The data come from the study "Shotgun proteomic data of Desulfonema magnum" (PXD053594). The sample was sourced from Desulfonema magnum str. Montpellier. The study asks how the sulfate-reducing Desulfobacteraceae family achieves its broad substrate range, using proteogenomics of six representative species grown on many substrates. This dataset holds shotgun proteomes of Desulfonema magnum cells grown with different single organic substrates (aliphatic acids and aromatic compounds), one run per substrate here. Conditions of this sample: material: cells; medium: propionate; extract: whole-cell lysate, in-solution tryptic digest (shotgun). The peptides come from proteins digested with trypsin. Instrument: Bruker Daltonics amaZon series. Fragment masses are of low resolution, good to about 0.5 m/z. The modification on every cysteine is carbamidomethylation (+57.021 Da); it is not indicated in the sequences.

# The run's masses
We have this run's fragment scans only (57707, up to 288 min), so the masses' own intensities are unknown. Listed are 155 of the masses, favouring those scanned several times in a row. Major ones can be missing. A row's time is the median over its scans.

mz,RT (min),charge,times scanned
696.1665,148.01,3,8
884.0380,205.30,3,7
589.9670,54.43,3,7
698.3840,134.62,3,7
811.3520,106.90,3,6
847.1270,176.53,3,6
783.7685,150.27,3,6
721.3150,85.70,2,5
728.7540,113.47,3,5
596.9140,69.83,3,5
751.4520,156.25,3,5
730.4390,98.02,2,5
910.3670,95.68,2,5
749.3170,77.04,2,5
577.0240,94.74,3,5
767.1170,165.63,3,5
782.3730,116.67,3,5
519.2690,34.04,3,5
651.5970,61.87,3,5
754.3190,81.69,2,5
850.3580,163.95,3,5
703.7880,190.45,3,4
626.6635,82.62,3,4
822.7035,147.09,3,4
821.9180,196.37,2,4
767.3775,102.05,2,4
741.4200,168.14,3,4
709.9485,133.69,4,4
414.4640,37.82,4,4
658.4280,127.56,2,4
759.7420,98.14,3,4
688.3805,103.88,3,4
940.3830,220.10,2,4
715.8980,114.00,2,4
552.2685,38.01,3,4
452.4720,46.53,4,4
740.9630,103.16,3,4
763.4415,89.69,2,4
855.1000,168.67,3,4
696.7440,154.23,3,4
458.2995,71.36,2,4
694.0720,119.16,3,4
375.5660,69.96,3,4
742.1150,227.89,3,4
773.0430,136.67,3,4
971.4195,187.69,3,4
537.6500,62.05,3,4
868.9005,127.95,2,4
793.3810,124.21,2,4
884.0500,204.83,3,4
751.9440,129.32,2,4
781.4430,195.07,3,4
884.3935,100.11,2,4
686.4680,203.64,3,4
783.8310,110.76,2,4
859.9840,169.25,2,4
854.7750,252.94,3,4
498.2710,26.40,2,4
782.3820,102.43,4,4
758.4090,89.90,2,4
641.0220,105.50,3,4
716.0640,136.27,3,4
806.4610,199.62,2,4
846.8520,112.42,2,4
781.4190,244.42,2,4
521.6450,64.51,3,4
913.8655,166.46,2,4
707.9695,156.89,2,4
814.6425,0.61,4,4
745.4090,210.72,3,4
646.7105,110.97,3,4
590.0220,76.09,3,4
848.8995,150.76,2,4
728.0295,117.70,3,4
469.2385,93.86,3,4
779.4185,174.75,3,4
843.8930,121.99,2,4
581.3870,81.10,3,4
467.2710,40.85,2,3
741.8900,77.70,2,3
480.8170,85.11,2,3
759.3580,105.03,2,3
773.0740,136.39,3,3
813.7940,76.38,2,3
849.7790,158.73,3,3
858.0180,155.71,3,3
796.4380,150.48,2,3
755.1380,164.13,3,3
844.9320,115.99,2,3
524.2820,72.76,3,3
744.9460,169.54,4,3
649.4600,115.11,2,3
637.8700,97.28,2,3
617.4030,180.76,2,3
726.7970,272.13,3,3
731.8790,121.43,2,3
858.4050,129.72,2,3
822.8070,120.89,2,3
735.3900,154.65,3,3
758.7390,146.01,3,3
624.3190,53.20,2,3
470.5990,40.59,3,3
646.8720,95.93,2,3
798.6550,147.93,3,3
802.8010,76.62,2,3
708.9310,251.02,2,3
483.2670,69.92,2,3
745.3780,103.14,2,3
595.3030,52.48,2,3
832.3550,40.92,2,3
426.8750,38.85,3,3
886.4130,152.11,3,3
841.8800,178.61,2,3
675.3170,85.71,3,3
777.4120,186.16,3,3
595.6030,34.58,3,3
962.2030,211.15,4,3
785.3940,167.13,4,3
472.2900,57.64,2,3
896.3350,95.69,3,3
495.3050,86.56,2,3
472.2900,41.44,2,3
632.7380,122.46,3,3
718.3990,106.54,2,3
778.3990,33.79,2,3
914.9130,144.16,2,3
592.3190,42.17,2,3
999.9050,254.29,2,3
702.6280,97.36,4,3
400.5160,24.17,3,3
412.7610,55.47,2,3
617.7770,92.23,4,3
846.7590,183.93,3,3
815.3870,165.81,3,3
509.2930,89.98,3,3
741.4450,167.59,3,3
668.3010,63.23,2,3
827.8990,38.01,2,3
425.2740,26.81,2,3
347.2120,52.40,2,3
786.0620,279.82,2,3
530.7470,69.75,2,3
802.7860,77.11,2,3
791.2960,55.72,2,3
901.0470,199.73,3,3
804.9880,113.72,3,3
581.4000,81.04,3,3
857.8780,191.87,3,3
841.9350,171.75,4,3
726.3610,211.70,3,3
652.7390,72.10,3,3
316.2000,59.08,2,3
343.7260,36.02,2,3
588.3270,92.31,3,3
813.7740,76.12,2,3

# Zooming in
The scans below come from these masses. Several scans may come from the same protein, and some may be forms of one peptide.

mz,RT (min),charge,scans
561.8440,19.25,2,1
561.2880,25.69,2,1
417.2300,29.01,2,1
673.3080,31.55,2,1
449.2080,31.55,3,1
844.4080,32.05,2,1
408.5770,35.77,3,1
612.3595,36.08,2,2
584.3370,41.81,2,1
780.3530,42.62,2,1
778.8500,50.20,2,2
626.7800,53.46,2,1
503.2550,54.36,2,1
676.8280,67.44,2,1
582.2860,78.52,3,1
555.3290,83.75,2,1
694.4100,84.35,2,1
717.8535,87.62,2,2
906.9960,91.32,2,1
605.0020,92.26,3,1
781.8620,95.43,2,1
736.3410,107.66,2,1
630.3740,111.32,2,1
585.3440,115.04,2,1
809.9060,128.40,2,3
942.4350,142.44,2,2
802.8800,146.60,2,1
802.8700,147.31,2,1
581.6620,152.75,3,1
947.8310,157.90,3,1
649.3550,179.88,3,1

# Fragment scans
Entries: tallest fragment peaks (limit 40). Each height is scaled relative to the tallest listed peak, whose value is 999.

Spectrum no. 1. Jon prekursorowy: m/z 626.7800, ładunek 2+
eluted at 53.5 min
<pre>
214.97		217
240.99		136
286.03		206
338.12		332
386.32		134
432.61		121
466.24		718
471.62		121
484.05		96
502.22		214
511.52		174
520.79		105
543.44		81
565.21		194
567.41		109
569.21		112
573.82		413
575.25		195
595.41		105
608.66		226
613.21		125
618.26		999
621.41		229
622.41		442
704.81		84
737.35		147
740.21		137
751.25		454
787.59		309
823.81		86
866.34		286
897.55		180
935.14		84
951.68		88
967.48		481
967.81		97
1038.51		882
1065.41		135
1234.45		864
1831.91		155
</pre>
Candidate: DVATDEGVQYR
Est. probability: 99%
Source protein: GAF domain-containing protein (dnm_047760, A0A975BN32)
Annotated peaks:
y(2)+ 338.12
y(3)+ 466.24
y(4)+ 565.21
y(5)+ 622.41
y(6)+ 751.25
y(7)+ 866.34
y(8)+ 967.48
y(9)+ 1038.51
y(10)++ 569.21
b(2)+ 214.97
b(3)+ 286.03
b(5)+ 502.22
b(8)+ 787.59
b(6)-H2O+ 613.21
b(9)-H2O+ 897.55
b(5)-H2O+ or y(8)++ 484.05

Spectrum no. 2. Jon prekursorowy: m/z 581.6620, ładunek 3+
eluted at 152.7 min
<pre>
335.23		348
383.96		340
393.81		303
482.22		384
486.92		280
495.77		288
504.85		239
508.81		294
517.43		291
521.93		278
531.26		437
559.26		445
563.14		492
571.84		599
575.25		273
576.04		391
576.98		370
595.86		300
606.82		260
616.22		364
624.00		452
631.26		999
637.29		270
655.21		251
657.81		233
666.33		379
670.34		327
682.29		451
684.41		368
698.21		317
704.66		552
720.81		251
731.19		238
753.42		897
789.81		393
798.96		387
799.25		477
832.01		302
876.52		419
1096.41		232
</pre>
Candidate: ILHILTADIAEAFGMK
Est. probability: 90%
Source protein: GAF domain-containing protein (dnm_047760, A0A975BN32)
Annotated peaks:
y(3)+ 335.23
y(4)+ 482.22
y(6)+ 682.29
y(7)+ 753.42
b(9)++ 495.77
b(10)++ 531.26
b(11)++ 595.86
b(12)++ 631.26
b(15)++ 799.25
b(9)-H2O++ 486.92
precursor-H2O+++ 576.04

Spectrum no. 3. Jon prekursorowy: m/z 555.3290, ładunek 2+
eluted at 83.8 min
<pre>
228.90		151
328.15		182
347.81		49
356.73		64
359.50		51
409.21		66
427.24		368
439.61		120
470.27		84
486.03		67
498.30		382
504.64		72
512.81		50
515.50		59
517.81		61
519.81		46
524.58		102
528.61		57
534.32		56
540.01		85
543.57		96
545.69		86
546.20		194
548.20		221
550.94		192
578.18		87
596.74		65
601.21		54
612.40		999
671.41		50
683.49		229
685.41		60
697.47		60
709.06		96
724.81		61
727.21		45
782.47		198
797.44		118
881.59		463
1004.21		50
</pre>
Candidate: VEVVAPGVIAR
Est. probability: 99%
Source protein: ATP synthase subunit alpha (atpA, A0A975BXY0)
Annotated peaks:
y(6)+ 612.40
y(7)+ 683.49
y(8)+ 782.47
y(9)+ 881.59
b(3)+ 328.15
b(4)+ 427.24
b(5)+ 498.30
b(4)-H2O+ 409.21
a(5)+ 470.27
precursor-H2O++ 546.20

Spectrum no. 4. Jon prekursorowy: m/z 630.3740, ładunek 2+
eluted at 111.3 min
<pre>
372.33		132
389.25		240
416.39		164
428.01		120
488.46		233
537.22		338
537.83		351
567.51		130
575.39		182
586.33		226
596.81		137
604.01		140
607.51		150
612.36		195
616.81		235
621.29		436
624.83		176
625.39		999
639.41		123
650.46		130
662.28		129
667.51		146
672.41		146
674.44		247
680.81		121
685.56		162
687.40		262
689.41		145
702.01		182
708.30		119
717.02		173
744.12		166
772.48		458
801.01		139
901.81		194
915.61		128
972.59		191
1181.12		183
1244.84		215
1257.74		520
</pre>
Candidate: STVAQVVSVLEK
Est. probability: 98%
Source protein: ATP synthase subunit alpha (atpA, A0A975BXY0)
Annotated peaks:
y(3)+ 389.25
y(4)+ 488.46
y(5)+ 575.39
y(6)+ 674.44
y(9)+ 972.59
b(6)+ 586.33
b(7)+ 685.56
b(8)+ 772.48
y(3)-NH3+ 372.33
b(7)-H2O+ 667.51
precursor-H2O++ 621.29

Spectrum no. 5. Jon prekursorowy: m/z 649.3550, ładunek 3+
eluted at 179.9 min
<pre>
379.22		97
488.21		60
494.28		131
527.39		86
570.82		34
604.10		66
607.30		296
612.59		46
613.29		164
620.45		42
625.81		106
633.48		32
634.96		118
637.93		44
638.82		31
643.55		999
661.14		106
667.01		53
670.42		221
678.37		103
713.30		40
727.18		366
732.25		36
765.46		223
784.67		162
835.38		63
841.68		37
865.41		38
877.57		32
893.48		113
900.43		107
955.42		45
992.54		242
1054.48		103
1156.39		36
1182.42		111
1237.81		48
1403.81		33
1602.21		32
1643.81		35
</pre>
Candidate: KEELLDIIVQSAIDTMK
Est. probability: 99%
Source protein: GAF domain-containing protein (dnm_047760, A0A975BN32)
Annotated peaks:
y(3)+ 379.22
y(4)+ 494.28
y(5)+ 607.30
y(6)+ 678.37
y(7)+ 765.46
y(8)+ 893.48
y(9)+ 992.54
b(5)+ 613.29
b(7)+ 841.68
b(9)++ 527.39
b(11)++ 634.96
b(12)++ 670.42
b(13)++ 727.18
b(14)++ 784.67
b(11)-H2O++ 625.81
b(16)++ or y(16)-H2O++ 900.43
precursor-H2O+++ 643.55

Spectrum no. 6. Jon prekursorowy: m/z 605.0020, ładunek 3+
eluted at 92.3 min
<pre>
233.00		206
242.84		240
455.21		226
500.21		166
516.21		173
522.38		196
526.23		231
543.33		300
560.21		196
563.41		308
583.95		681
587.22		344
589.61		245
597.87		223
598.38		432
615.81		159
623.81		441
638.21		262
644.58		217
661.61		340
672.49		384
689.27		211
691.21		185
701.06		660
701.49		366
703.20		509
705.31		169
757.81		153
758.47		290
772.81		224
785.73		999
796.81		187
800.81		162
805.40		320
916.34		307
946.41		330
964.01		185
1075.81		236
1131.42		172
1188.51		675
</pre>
Candidate: IEAVGLADQVQEIDGKK
Est. probability: 99%
Source protein: Uncharacterized protein (dnm_066050, A0A975BS28)
Annotated peaks:
y(5)+ 560.21
y(6)+ 689.27
y(8)+ 916.34
y(11)++ 615.81
y(12)++ 672.49
y(13)++ 701.06
y(15)++ 785.73

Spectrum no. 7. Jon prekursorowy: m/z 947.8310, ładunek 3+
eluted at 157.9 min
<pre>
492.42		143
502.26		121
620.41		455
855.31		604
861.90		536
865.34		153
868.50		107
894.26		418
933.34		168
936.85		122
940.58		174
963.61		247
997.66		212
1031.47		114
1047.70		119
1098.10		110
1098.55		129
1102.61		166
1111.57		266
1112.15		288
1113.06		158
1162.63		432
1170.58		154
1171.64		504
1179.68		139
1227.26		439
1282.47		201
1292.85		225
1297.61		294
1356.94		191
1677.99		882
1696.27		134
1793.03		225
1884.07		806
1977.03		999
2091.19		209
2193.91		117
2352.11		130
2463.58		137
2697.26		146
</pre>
Candidate: YPQIFTDLADKQEITDDLDKLMTK
Est. probability: 99%
Source protein: ATP synthase subunit alpha (atpA, A0A975BXY0)
Annotated peaks:
y(4)+ 492.42
y(5)+ 620.41
y(8)+ 963.61
y(10)+ 1179.68
y(14)+ 1677.99
y(15)+ 1793.03
y(17)+ 1977.03
y(20)++ 1170.58
y(21)++ 1227.26
b(4)+ 502.26
b(7)+ 865.34
b(17)++ 997.66
b(19)++ 1111.57
b(22)++ 1297.61
y(10)-NH3+ 1162.63
y(22)-H2O++ 1282.47
y(22)-H2O+++ 855.31
b(9)-H2O+ 1031.47
b(19)-H2O++ 1102.61
y(11)+ or b(11)+ 1292.85

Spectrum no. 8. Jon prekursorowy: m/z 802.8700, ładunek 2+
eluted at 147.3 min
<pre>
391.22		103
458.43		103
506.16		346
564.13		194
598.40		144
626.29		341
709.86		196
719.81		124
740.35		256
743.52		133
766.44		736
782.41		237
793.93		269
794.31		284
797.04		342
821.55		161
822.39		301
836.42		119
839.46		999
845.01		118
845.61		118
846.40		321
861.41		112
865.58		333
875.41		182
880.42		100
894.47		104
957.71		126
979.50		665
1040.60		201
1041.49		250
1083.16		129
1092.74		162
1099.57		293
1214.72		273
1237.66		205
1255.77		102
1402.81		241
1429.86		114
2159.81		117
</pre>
Candidate: SDFYINVFLDDEK
Est. probability: 99%
Source protein: Uncharacterized protein (dnm_066050, A0A975BS28)
Annotated peaks:
y(3)+ 391.22
y(4)+ 506.16
y(6)+ 766.44
y(7)+ 865.58
y(8)+ 979.50
y(9)+ 1092.74
y(10)+ 1255.77
y(11)+ 1402.81
b(5)+ 626.29
b(6)+ 740.35
b(7)+ 839.46
b(9)+ 1099.57
b(10)+ 1214.72
y(10)-H2O+ 1237.66
b(7)-H2O+ 821.55
b(7)-NH3+ 822.39
a(5)+ 598.40
precursor-H2O++ 793.93

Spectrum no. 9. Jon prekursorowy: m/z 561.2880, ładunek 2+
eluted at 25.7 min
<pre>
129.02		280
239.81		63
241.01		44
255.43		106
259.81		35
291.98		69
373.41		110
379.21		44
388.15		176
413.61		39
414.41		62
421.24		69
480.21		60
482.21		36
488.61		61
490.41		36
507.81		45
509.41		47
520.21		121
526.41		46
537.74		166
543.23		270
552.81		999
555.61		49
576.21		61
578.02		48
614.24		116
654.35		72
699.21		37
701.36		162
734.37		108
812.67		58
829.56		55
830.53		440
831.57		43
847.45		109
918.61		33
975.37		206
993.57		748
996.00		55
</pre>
Candidate: KYESPEIQK
Est. probability: 99%
Source protein: Chaperone protein DnaK (dnaK, A0A975BRW0)
Annotated peaks:
y(3)+ 388.15
y(5)+ 614.24
y(6)+ 701.36
y(7)+ 830.53
y(8)+ 993.57
b(2)+ 291.98
b(3)+ 421.24
b(6)+ 734.37
b(7)+ 847.45
b(8)+ 975.37
y(1)-H2O+ 129.02
b(4)-H2O+ 490.41
b(7)-H2O+ 829.56
a(4)+ 480.21
y(7)+ isotope 831.57

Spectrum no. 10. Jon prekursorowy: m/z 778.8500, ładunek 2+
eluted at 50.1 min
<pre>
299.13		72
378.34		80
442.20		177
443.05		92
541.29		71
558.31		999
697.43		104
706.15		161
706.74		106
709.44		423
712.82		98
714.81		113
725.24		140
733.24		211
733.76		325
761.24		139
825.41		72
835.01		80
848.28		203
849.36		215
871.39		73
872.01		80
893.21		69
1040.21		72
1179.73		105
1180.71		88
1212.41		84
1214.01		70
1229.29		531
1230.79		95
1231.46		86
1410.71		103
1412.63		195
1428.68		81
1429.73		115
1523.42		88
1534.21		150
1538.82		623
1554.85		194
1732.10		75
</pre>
Candidate: YYDYSRPAYCAK
Est. probability: 95%
Source protein: Glutaconyl-CoA decarboxylase, subunit alpha (gcdA, A0A975BV09)
Annotated peaks:
y(3)+ 378.34
y(4)+ 541.29
y(6)+ 709.44
y(9)++ 558.31
y(10)+ 1230.79
y(11)++ 697.43
b(3)+ 442.20
b(6)+ 848.28
b(9)+ 1179.73
b(11)+ 1410.71
b(11)++ 706.15
a(2)+ 299.13
b(9)+ isotope 1180.71

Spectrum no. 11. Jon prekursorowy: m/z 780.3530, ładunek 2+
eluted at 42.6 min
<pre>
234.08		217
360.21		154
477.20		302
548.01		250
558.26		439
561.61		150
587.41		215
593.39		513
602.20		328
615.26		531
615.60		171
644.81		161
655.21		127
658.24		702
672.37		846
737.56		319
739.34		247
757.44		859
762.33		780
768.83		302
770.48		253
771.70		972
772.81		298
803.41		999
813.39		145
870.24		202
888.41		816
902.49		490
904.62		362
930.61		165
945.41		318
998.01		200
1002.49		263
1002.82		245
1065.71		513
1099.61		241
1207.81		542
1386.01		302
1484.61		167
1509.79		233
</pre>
Candidate: GSAAAHYVMGGPTANR
Est. probability: 99%
Source protein: Glutaconyl-CoA decarboxylase, subunit alpha (gcdA, A0A975BV09)
Annotated peaks:
y(3)+ 360.21
y(5)+ 558.26
y(6)+ 615.26
y(7)+ 672.37
y(8)+ 803.41
y(9)+ 902.49
y(10)+ 1065.71
y(11)++ 602.20
b(7)+ 658.24
b(8)+ 757.44
b(9)+ 888.41
b(10)+ 945.41
b(11)+ 1002.49
b(12)+ 1099.61
b(6)-H2O+ 477.20
b(8)-H2O+ 739.34
precursor-H2O++ 771.70

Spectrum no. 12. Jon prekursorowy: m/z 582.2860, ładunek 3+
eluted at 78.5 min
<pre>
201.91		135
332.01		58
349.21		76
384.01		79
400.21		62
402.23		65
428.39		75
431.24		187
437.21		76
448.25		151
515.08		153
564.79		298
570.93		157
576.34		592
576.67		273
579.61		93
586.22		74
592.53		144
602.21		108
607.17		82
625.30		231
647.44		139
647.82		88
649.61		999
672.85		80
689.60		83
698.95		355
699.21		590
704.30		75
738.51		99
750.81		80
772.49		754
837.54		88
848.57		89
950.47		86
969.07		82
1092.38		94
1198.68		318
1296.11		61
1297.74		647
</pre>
Candidate: SNFVIDATGHDTNVVR
Est. probability: 90%
Source protein: Thiamine thiazole synthase (thiG, A0A975GSP4)
Annotated peaks:
y(12)+ 1297.74
y(12)++ 649.61
y(13)++ 699.21
y(14)++ 772.49
b(2)+ 201.91
b(3)+ 349.21
b(4)+ 448.25
b(8)+ 848.57
b(11)++ 579.61
b(3)-NH3+ 332.01
b(4)-NH3+ 431.24
precursor-H2O+++ 576.34

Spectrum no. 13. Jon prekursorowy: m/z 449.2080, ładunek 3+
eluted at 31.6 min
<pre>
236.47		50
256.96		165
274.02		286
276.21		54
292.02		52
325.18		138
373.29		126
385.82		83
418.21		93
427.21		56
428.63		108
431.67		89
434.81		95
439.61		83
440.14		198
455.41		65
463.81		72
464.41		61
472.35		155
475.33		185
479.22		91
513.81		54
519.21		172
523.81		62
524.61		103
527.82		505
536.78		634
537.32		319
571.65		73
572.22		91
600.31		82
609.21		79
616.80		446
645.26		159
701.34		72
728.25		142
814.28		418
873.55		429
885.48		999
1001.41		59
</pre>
Candidate: LCEELTQTSHK
Est. probability: 99%
Source protein: Chaperone protein DnaK (dnaK, A0A975BRW0)
Annotated peaks:
y(4)++ 236.47
y(6)+ 701.34
y(7)+ 814.28
y(9)++ 536.78
y(10)++ 616.80
b(2)+ 274.02
b(5)+ 645.26
y(9)-H2O++ 527.82
b(6)-H2O+ 728.25
b(7)-H2O++ 428.63
b(8)-H2O++ 479.22
y(8)++ or y(4)+ 472.35
y(5)+ or b(10)++ 600.31

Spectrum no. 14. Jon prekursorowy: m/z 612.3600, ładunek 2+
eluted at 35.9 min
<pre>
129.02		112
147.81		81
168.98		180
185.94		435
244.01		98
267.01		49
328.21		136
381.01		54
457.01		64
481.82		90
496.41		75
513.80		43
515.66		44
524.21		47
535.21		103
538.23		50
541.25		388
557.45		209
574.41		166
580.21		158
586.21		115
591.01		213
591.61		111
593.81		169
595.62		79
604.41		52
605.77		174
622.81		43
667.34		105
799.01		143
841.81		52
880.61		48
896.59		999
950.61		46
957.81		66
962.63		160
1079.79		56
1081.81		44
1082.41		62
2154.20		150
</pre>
Candidate: AAGKPLEPVVDK
Est. probability: 99%
Source protein: Glutaconyl-CoA decarboxylase, subunit alpha (gcdA, A0A975BV09)
Annotated peaks:
y(5)+ 557.45
y(8)+ 896.59
y(10)+ 1081.81
y(10)++ 541.25
b(4)+ 328.21
b(6)+ 538.23
b(7)+ 667.34
b(10)+ 962.63
b(10)++ 481.82
y(1)-H2O+ 129.02
y(2)-H2O+ 244.01

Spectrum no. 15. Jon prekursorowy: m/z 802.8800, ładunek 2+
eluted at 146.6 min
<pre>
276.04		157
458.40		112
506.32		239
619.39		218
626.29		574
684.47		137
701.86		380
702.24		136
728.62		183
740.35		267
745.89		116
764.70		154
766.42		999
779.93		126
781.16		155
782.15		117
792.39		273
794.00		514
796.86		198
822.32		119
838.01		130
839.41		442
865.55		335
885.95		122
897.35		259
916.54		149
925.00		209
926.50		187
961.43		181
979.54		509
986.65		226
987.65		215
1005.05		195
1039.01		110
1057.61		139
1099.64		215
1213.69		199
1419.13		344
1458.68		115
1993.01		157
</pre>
Same precursor as scan 8. Recurring here: scan 8's b(5)+, b(6)+, b(7)+, b(9)+, y(4)+, y(6)+, y(7)+ and y(8)+.
Candidate: SDFYINVFLDDEK
Est. probability: 99%
Source protein: Uncharacterized protein (dnm_066050, A0A975BS28)
Annotated peaks:
y(2)+ 276.04
y(4)+ 506.32
y(5)+ 619.39
y(6)+ 766.42
y(7)+ 865.55
y(8)+ 979.54
y(11)++ 701.86
b(5)+ 626.29
b(6)+ 740.35
b(7)+ 839.41
b(8)+ 986.65
b(9)+ 1099.64
b(12)+ 1458.68
y(8)-H2O+ 961.43
precursor-H2O++ 794.00

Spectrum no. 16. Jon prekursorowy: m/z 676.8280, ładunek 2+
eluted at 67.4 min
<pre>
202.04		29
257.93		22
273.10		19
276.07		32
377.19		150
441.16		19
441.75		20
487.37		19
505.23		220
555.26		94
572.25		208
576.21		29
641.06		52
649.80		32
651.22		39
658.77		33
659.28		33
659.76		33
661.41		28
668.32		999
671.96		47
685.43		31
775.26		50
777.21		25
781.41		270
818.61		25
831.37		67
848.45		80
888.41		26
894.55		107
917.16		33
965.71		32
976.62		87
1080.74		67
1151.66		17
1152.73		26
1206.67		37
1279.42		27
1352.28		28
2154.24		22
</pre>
Candidate: NSADALIYQTEK
Est. probability: 99%
Source protein: Chaperone protein DnaK (dnaK, A0A975BRW0)
Annotated peaks:
y(2)+ 276.07
y(3)+ 377.19
y(4)+ 505.23
y(6)+ 781.41
y(7)+ 894.55
y(8)+ 965.71
y(9)+ 1080.74
y(10)+ 1151.66
y(10)++ 576.21
b(2)+ 202.04
b(3)+ 273.10
b(6)+ 572.25
b(7)+ 685.43
b(8)+ 848.45
b(9)+ 976.62
b(11)+ 1206.67
y(4)-H2O+ 487.37
y(5)-NH3+ 651.22
b(5)-H2O+ 441.16
b(6)-NH3+ 555.26
b(8)-NH3+ 831.37

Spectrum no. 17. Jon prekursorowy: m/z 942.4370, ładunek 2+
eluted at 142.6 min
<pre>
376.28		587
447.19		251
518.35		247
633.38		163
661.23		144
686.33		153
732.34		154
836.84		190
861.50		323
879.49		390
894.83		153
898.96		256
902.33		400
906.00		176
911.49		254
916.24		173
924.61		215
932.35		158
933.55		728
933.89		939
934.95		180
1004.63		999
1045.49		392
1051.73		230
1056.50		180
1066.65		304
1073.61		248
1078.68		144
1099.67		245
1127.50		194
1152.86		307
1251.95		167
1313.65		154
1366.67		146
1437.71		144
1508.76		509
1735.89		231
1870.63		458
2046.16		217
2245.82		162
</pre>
Candidate: ELEAFAAFGSDLDAATQK
Est. probability: 90%
Source protein: ATP synthase subunit alpha (atpA, A0A975BXY0)
Annotated peaks:
y(3)+ 376.28
y(4)+ 447.19
y(5)+ 518.35
y(6)+ 633.38
y(8)+ 861.50
y(11)+ 1152.86
b(6)+ 661.23
b(7)+ 732.34
b(8)+ 879.49
b(13)+ 1366.67
b(14)+ 1437.71
b(15)+ 1508.76
precursor-H2O++ 933.89

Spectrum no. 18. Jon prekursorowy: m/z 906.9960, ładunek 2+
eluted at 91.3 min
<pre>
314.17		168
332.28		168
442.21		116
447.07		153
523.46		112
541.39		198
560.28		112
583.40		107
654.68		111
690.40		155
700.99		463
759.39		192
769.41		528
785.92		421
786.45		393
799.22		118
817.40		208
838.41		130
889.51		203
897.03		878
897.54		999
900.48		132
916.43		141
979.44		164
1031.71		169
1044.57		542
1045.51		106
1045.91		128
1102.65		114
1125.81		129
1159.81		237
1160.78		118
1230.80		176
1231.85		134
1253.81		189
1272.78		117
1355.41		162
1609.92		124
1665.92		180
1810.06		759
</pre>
The same neutral mass as scan 6, at another charge. Shared peaks include scan 6's y(5)+, y(8)+, y(13)++ and y(15)++.
Candidate: IEAVGLADQVQEIDGKK
Est. probability: 99%
Source protein: Uncharacterized protein (dnm_066050, A0A975BS28)
Annotated peaks:
y(3)+ 332.28
y(4)+ 447.07
y(5)+ 560.28
y(7)+ 817.40
y(8)+ 916.43
y(9)+ 1044.57
y(10)+ 1159.81
y(11)+ 1230.80
y(13)++ 700.99
y(15)++ 785.92
b(3)+ 314.17
b(6)+ 583.40
b(7)+ 654.68
b(8)+ 769.41
b(9)+ 897.54
b(12)+ 1253.81
b(10)-NH3+ 979.44
a(5)+ 442.21
y(9)+ isotope 1045.51
y(10)+ isotope 1160.78
y(11)+ isotope 1231.85

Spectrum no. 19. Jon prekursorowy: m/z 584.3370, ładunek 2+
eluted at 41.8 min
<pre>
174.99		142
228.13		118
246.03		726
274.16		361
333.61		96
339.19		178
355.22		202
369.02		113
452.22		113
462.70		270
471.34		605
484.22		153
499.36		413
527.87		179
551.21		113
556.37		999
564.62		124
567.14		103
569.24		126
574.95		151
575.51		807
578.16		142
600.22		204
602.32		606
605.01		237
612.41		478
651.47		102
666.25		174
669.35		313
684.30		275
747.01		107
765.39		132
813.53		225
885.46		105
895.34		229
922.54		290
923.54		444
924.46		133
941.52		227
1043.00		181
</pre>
Candidate: IIQEQGPGVAR
Est. probability: 99%
Source protein: DUF1638 (dnm_035180, A0A975BKP0)
Annotated peaks:
y(2)+ 246.03
y(5)+ 499.36
y(6)+ 556.37
y(7)+ 684.30
y(8)+ 813.53
y(9)+ 941.52
y(9)++ 471.34
y(10)++ 527.87
b(3)+ 355.22
b(4)+ 484.22
b(5)+ 612.41
b(6)+ 669.35
b(9)+ 922.54
y(2)-H2O+ 228.13
b(6)-H2O+ 651.47
precursor-H2O++ 575.51

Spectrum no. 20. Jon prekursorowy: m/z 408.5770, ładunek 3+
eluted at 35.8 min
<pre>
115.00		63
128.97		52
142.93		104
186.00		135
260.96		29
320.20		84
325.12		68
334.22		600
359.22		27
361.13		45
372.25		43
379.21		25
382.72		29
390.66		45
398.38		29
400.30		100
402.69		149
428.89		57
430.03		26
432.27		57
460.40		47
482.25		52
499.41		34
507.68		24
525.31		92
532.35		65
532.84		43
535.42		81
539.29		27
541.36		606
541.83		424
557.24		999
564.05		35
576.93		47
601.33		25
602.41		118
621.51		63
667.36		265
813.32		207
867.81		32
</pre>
Same neutral mass as scan 14, in a different charge state and at about the same time. The peaks in common include that scan's b(7)+, y(5)+ and y(10)++.
Candidate: AAGKPLEPVVDK
Est. probability: 99%
Source protein: Glutaconyl-CoA decarboxylase, subunit alpha (gcdA, A0A975BV09)
Annotated peaks:
y(3)+ 361.13
y(5)+ 557.24
y(7)++ 400.30
y(10)++ 541.36
y(11)++ 576.93
b(2)+ 142.93
b(7)+ 667.36
b(7)++ 334.22
b(8)++ 382.72
b(9)++ 432.27
y(1)-H2O+ 128.97
y(10)-H2O++ 532.35
b(7)-H2O++ 325.12
a(2)+ 115.00
precursor-H2O+++ 402.69

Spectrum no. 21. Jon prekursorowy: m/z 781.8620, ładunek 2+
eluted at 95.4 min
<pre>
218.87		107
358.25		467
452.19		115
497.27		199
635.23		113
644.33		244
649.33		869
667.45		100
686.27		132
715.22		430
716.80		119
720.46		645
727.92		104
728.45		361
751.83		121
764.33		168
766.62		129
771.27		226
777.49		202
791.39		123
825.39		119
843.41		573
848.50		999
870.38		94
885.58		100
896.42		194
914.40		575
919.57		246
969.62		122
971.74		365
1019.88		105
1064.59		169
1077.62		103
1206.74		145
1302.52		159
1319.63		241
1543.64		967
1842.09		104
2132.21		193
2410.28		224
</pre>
Candidate: YMMAFAGAAYQNPK
Est. probability: 99%
Source protein: Glutaconyl-CoA decarboxylase, subunit alpha (gcdA, A0A975BV09)
Annotated peaks:
y(3)+ 358.25
y(5)+ 649.33
y(6)+ 720.46
y(7)+ 791.39
y(8)+ 848.50
y(9)+ 919.57
y(12)++ 635.23
b(4)+ 497.27
b(5)+ 644.33
b(6)+ 715.22
b(8)+ 843.41
b(9)+ 914.40
b(10)+ 1077.62
b(12)+ 1319.63
b(8)-H2O+ 825.39
b(9)-H2O+ 896.42
b(12)-NH3+ 1302.52

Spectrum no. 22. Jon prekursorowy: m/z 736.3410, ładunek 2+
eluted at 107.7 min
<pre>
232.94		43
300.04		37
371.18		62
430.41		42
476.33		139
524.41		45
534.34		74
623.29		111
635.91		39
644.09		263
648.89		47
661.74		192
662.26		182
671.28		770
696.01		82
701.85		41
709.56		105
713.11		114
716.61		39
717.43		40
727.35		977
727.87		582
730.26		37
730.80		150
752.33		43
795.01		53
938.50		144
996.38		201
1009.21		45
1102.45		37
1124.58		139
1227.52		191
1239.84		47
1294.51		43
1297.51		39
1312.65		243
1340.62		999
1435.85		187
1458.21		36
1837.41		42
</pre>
Candidate: ALGEYGEEFKDTL
Est. probability: 99%
Source protein: ATP synthase subunit alpha (atpA, A0A975BXY0)
Annotated peaks:
y(4)+ 476.33
y(5)+ 623.29
y(6)+ 752.33
y(8)+ 938.50
b(4)+ 371.18
b(5)+ 534.34
b(9)+ 996.38
b(10)+ 1124.58
b(12)+ 1340.62
b(12)++ 671.28
a(12)+ 1312.65
precursor-H2O++ 727.35

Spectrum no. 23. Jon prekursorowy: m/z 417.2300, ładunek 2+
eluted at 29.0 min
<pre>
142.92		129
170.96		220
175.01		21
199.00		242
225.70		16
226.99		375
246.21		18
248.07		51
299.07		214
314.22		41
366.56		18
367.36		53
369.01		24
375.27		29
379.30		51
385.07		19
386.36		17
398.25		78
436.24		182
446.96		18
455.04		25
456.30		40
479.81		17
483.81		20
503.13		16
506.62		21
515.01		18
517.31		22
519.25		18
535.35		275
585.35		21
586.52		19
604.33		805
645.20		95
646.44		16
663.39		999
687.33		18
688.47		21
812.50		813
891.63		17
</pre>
Candidate: AVQVGMTK
Est. probability: 99%
Source protein: Uncharacterized protein (dnm_066050, A0A975BS28)
Annotated peaks:
y(2)+ 248.07
y(3)+ 379.30
y(4)+ 436.24
y(5)+ 535.35
y(6)+ 663.39
b(2)+ 170.96
b(3)+ 299.07
b(4)+ 398.25
b(5)+ 455.04
b(7)+ 687.33
y(5)-H2O+ 517.31
y(6)-H2O+ 645.20
a(2)+ 142.92

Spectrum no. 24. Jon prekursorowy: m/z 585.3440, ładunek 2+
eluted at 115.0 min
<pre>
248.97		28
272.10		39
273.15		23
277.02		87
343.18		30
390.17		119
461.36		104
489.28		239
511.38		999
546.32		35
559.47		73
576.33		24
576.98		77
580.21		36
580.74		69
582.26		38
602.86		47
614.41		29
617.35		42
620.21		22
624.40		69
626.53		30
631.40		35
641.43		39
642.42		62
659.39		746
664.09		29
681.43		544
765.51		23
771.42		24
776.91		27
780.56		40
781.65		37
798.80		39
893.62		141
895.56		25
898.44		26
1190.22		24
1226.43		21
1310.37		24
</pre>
Candidate: FELVGIPAAPR
Est. probability: 99%
Source protein: Chaperone protein DnaK (dnaK, A0A975BRW0)
Annotated peaks:
y(2)+ 272.10
y(3)+ 343.18
y(5)+ 511.38
y(6)+ 624.40
y(7)+ 681.43
y(8)+ 780.56
y(9)+ 893.62
b(2)+ 277.02
b(3)+ 390.17
b(4)+ 489.28
b(5)+ 546.32
b(6)+ 659.39
b(9)+ 898.44
b(6)-H2O+ 641.43
b(6)-NH3+ 642.42
a(4)+ 461.36
a(6)+ 631.40
precursor-H2O++ 576.33

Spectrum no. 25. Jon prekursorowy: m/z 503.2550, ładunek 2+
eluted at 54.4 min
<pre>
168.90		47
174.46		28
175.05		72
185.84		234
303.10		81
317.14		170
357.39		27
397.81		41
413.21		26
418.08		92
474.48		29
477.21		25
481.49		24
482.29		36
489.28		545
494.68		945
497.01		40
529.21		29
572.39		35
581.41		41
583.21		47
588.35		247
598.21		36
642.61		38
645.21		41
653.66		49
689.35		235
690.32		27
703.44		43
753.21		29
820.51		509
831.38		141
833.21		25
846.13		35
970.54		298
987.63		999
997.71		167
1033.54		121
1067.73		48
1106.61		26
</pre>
Candidate: GQMTVWQR
Est. probability: 99%
Source protein: Glutaconyl-CoA decarboxylase, subunit alpha (gcdA, A0A975BV09)
Annotated peaks:
y(1)+ 175.05
y(2)+ 303.10
y(3)+ 489.28
y(4)+ 588.35
y(5)+ 689.35
y(6)+ 820.51
b(2)+ 185.84
b(3)+ 317.14
b(4)+ 418.08
b(6)+ 703.44
b(7)+ 831.38
b(2)-NH3+ 168.90
precursor-H2O++ 494.68
y(5)+ isotope 690.32

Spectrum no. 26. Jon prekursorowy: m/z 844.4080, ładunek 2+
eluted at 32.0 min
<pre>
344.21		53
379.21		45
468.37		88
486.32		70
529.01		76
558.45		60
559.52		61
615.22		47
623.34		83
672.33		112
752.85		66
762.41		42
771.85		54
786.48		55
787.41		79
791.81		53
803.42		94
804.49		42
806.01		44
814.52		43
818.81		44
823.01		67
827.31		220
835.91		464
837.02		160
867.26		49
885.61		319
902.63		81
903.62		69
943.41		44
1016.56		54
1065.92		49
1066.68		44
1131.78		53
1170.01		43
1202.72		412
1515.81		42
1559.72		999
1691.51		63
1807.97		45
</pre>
Relative to scan 11, this peptide measures about 128.11 Da heavier. Shared peaks include scan 11's y(5)+, y(6)+, y(7)+, y(8)+ and y(9)+. Moved by the same mass: that scan's b(8)+ to 885.61 (b(9)+ here), b(9)+ to 1016.56 (b(10)+ here).
Candidate: KGSAAAHYVMGGPTANR
Est. probability: 99%
Source protein: Glutaconyl-CoA decarboxylase, subunit alpha (gcdA, A0A975BV09)
Annotated peaks:
y(5)+ 558.45
y(6)+ 615.22
y(7)+ 672.33
y(8)+ 803.42
y(9)+ 902.63
y(11)+ 1202.72
y(16)+ 1559.72
b(4)+ 344.21
b(6)+ 486.32
b(7)+ 623.34
b(9)+ 885.61
b(10)+ 1016.56
b(6)-H2O+ 468.37
y(8)+ isotope 804.49

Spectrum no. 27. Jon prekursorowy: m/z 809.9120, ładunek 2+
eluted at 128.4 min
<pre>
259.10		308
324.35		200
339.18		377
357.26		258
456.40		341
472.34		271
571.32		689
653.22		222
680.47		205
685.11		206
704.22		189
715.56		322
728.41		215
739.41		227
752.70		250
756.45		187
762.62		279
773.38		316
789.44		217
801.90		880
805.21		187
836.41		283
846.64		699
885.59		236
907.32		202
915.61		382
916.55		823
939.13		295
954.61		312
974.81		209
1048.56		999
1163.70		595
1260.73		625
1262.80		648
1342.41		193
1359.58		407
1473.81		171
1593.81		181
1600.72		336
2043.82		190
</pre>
Candidate: DKIVDMAMNEIVLK
Est. probability: 99%
Source protein: Beta-ketoacyl-ACP reductase (dnm_055550, A0A975BQT5)
Annotated peaks:
y(4)+ 472.34
y(6)+ 715.56
y(7)+ 846.64
y(9)+ 1048.56
y(10)+ 1163.70
y(11)+ 1262.80
y(13)++ 752.70
b(3)+ 357.26
b(4)+ 456.40
b(5)+ 571.32
b(7)+ 773.38
b(11)+ 1260.73
b(12)+ 1359.58
b(12)++ 680.47
b(3)-H2O+ 339.18
b(7)-NH3+ 756.45
precursor-NH3++ 801.90

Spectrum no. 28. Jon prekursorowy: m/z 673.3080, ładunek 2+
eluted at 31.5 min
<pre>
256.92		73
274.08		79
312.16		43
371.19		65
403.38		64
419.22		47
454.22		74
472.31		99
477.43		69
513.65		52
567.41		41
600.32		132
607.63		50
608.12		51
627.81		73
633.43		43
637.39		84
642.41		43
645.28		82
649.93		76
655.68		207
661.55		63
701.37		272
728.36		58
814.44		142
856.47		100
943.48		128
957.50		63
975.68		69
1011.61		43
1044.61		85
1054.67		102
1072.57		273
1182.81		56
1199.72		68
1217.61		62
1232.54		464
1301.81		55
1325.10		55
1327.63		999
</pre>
The same neutral mass as scan 13, in a different charge state and at about the same time. Recurring here: scan 13's b(2)+, b(5)+, y(6)+ and y(7)+.
Candidate: LCEELTQTSHK
Est. probability: 99%
Source protein: Chaperone protein DnaK (dnaK, A0A975BRW0)
Annotated peaks:
y(3)+ 371.19
y(4)+ 472.31
y(5)+ 600.32
y(6)+ 701.37
y(7)+ 814.44
y(8)+ 943.48
y(9)+ 1072.57
y(10)+ 1232.54
b(2)+ 274.08
b(5)+ 645.28
b(10)+ 1199.72
y(4)-H2O+ 454.22
b(6)-H2O+ 728.36
b(7)-H2O+ 856.47
b(8)-H2O+ 957.50
b(9)-H2O+ 1044.61

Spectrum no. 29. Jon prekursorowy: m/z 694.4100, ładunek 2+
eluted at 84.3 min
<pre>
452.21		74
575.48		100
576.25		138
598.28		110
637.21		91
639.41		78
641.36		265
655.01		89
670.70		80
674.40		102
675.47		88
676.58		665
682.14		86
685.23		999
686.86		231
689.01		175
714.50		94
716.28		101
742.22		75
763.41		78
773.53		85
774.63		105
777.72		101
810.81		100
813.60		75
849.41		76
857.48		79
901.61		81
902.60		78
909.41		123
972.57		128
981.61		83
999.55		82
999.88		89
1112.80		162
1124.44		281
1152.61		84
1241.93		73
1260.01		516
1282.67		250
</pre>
Against scan 4, this peptide measures about 128.07 Da heavier. Recurring here: scan 4's y(5)+, y(6)+ and y(9)+. Moved by the same mass: that scan's b(6)+ to 714.50 (b(7)+ here), b(7)+ to 813.60 (b(8)+ here).
Candidate: KSTVAQVVSVLEK
Est. probability: 99%
Source protein: ATP synthase subunit alpha (atpA, A0A975BXY0)
Annotated peaks:
y(5)+ 575.48
y(6)+ 674.40
y(7)+ 773.53
y(8)+ 901.61
y(9)+ 972.57
y(12)+ 1260.01
b(7)+ 714.50
b(8)+ 813.60
b(10)+ 999.88
b(11)+ 1112.80
b(6)-NH3+ 598.28
b(10)-H2O+ 981.61
precursor-H2O++ 685.23

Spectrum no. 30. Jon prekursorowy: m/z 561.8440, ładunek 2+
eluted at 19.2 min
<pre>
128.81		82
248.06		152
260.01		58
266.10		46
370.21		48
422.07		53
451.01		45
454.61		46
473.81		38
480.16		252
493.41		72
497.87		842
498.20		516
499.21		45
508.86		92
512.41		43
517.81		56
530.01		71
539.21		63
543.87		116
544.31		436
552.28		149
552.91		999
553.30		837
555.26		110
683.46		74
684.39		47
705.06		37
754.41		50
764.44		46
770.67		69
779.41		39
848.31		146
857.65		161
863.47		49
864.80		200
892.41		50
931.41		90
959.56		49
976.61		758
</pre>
Candidate: AGHSSKPVVLK
Est. probability: 95%
Source protein: Phospho-2-dehydro-3-deoxyheptonate aldolase (aroF, A0A975BMK9)
Annotated peaks:
y(2)+ 260.01
y(5)+ 555.26
y(6)+ 683.46
y(7)+ 770.67
y(8)+ 857.65
y(9)++ 497.87
b(2)+ 128.81
b(3)+ 266.10
b(8)+ 764.44
b(9)+ 863.47
b(10)+ 976.61
b(3)-H2O+ 248.06
b(5)-H2O+ 422.07
b(10)-NH3+ 959.56
precursor-H2O++ 552.91

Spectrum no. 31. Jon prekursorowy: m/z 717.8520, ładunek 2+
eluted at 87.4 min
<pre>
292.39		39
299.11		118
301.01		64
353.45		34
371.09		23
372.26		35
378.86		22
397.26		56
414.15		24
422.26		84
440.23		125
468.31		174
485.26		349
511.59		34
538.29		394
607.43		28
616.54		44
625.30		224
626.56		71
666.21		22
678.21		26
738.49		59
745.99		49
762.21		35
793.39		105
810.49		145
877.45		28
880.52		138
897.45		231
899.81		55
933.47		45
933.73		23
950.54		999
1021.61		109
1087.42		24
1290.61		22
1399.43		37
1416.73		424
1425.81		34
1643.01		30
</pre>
Candidate: LADNAPDLSPMYK
Est. probability: 90%
Source protein: ATP synthase subunit alpha (atpA, A0A975BXY0)
Annotated peaks:
y(4)+ 538.29
y(5)+ 625.30
y(6)+ 738.49
y(8)+ 950.54
y(9)+ 1021.61
y(9)++ 511.59
b(4)+ 414.15
b(5)+ 485.26
b(8)+ 810.49
b(9)+ 897.45
y(5)-H2O+ 607.43
y(8)-NH3+ 933.47
b(4)-NH3+ 397.26
b(5)-NH3+ 468.31
b(8)-NH3+ 793.39
b(9)-NH3+ 880.52

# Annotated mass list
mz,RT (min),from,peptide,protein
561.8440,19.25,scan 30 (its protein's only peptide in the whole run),AGHSSKPVVLK,aroF (rests on one peptide)
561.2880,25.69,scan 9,KYESPEIQK,dnaK
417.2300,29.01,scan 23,AVQVGMTK,Uncharacterized protein (A0A975BS28)
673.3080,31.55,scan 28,LCEELTQTSHK,dnaK
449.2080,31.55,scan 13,LCEELTQTSHK,dnaK
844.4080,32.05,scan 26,KGSAAAHYVMGGPTANR,gcdA
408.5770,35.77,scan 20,AAGKPLEPVVDK,gcdA
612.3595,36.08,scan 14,AAGKPLEPVVDK,gcdA
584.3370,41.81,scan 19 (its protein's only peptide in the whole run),IIQEQGPGVAR,DUF1638 (A0A975BKP0) (rests on one peptide)
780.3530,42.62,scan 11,GSAAAHYVMGGPTANR,gcdA
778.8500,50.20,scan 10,YYDYSRPAYCAK,gcdA
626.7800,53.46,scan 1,DVATDEGVQYR,GAF domain-containing protein (A0A975BN32)
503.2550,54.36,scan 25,GQMTVWQR,gcdA
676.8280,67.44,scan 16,NSADALIYQTEK,dnaK
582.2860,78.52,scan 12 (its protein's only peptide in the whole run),SNFVIDATGHDTNVVR,thiG (rests on one peptide)
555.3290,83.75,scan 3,VEVVAPGVIAR,atpA
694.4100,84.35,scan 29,KSTVAQVVSVLEK,atpA
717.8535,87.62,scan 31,LADNAPDLSPMYK,atpA
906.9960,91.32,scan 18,IEAVGLADQVQEIDGKK,Uncharacterized protein (A0A975BS28)
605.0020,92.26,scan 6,IEAVGLADQVQEIDGKK,Uncharacterized protein (A0A975BS28)
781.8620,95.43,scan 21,YMMAFAGAAYQNPK,gcdA
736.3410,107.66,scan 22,ALGEYGEEFKDTL,atpA
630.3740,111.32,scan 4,STVAQVVSVLEK,atpA
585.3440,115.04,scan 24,FELVGIPAAPR,dnaK
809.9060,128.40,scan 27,DKIVDMAMNEIVLK,Beta-ketoacyl-ACP reductase (A0A975BQT5)
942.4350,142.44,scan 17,ELEAFAAFGSDLDAATQK,atpA
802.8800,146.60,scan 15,SDFYINVFLDDEK,Uncharacterized protein (A0A975BS28)
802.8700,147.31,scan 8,SDFYINVFLDDEK,Uncharacterized protein (A0A975BS28)
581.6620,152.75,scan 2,ILHILTADIAEAFGMK,GAF domain-containing protein (A0A975BN32)
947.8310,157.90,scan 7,YPQIFTDLADKQEITDDLDKLMTK,atpA
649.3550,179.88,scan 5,KEELLDIIVQSAIDTMK,GAF domain-containing protein (A0A975BN32)

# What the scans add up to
- Scans 1, 2 and 5: 3 peptides of GAF domain-containing protein (dnm_047760, A0A975BN32). These scans cover residues 24-40, 191-206 and 420-430 of its 512 residues.
- Scans 3, 4, 7, 17, 22, 29 and 31: 7 peptides of ATP synthase subunit alpha (atpA, A0A975BXY0). These scans cover residues 129-139, 202-214, 304-316, 400-417 and 477-513 of its 513 residues.
- Scans 6, 8, 15, 18 and 23: 3 peptides of Uncharacterized protein (dnm_066050, A0A975BS28). These scans cover residues 2-14 and 18-42 of its 110 residues.
- Scans 9, 13, 16, 24 and 28: 4 peptides of Chaperone protein DnaK (dnaK, A0A975BRW0). These scans cover residues 62-70, 438-448, 518-529 and 568-578 of its 630 residues.
- Scans 10, 11, 14, 20, 21, 25 and 26: 6 peptides of Glutaconyl-CoA decarboxylase, subunit alpha (gcdA, A0A975BV09). These scans cover residues 58-65, 451-467, 502-513, 521-532 and 548-561 of its 577 residues.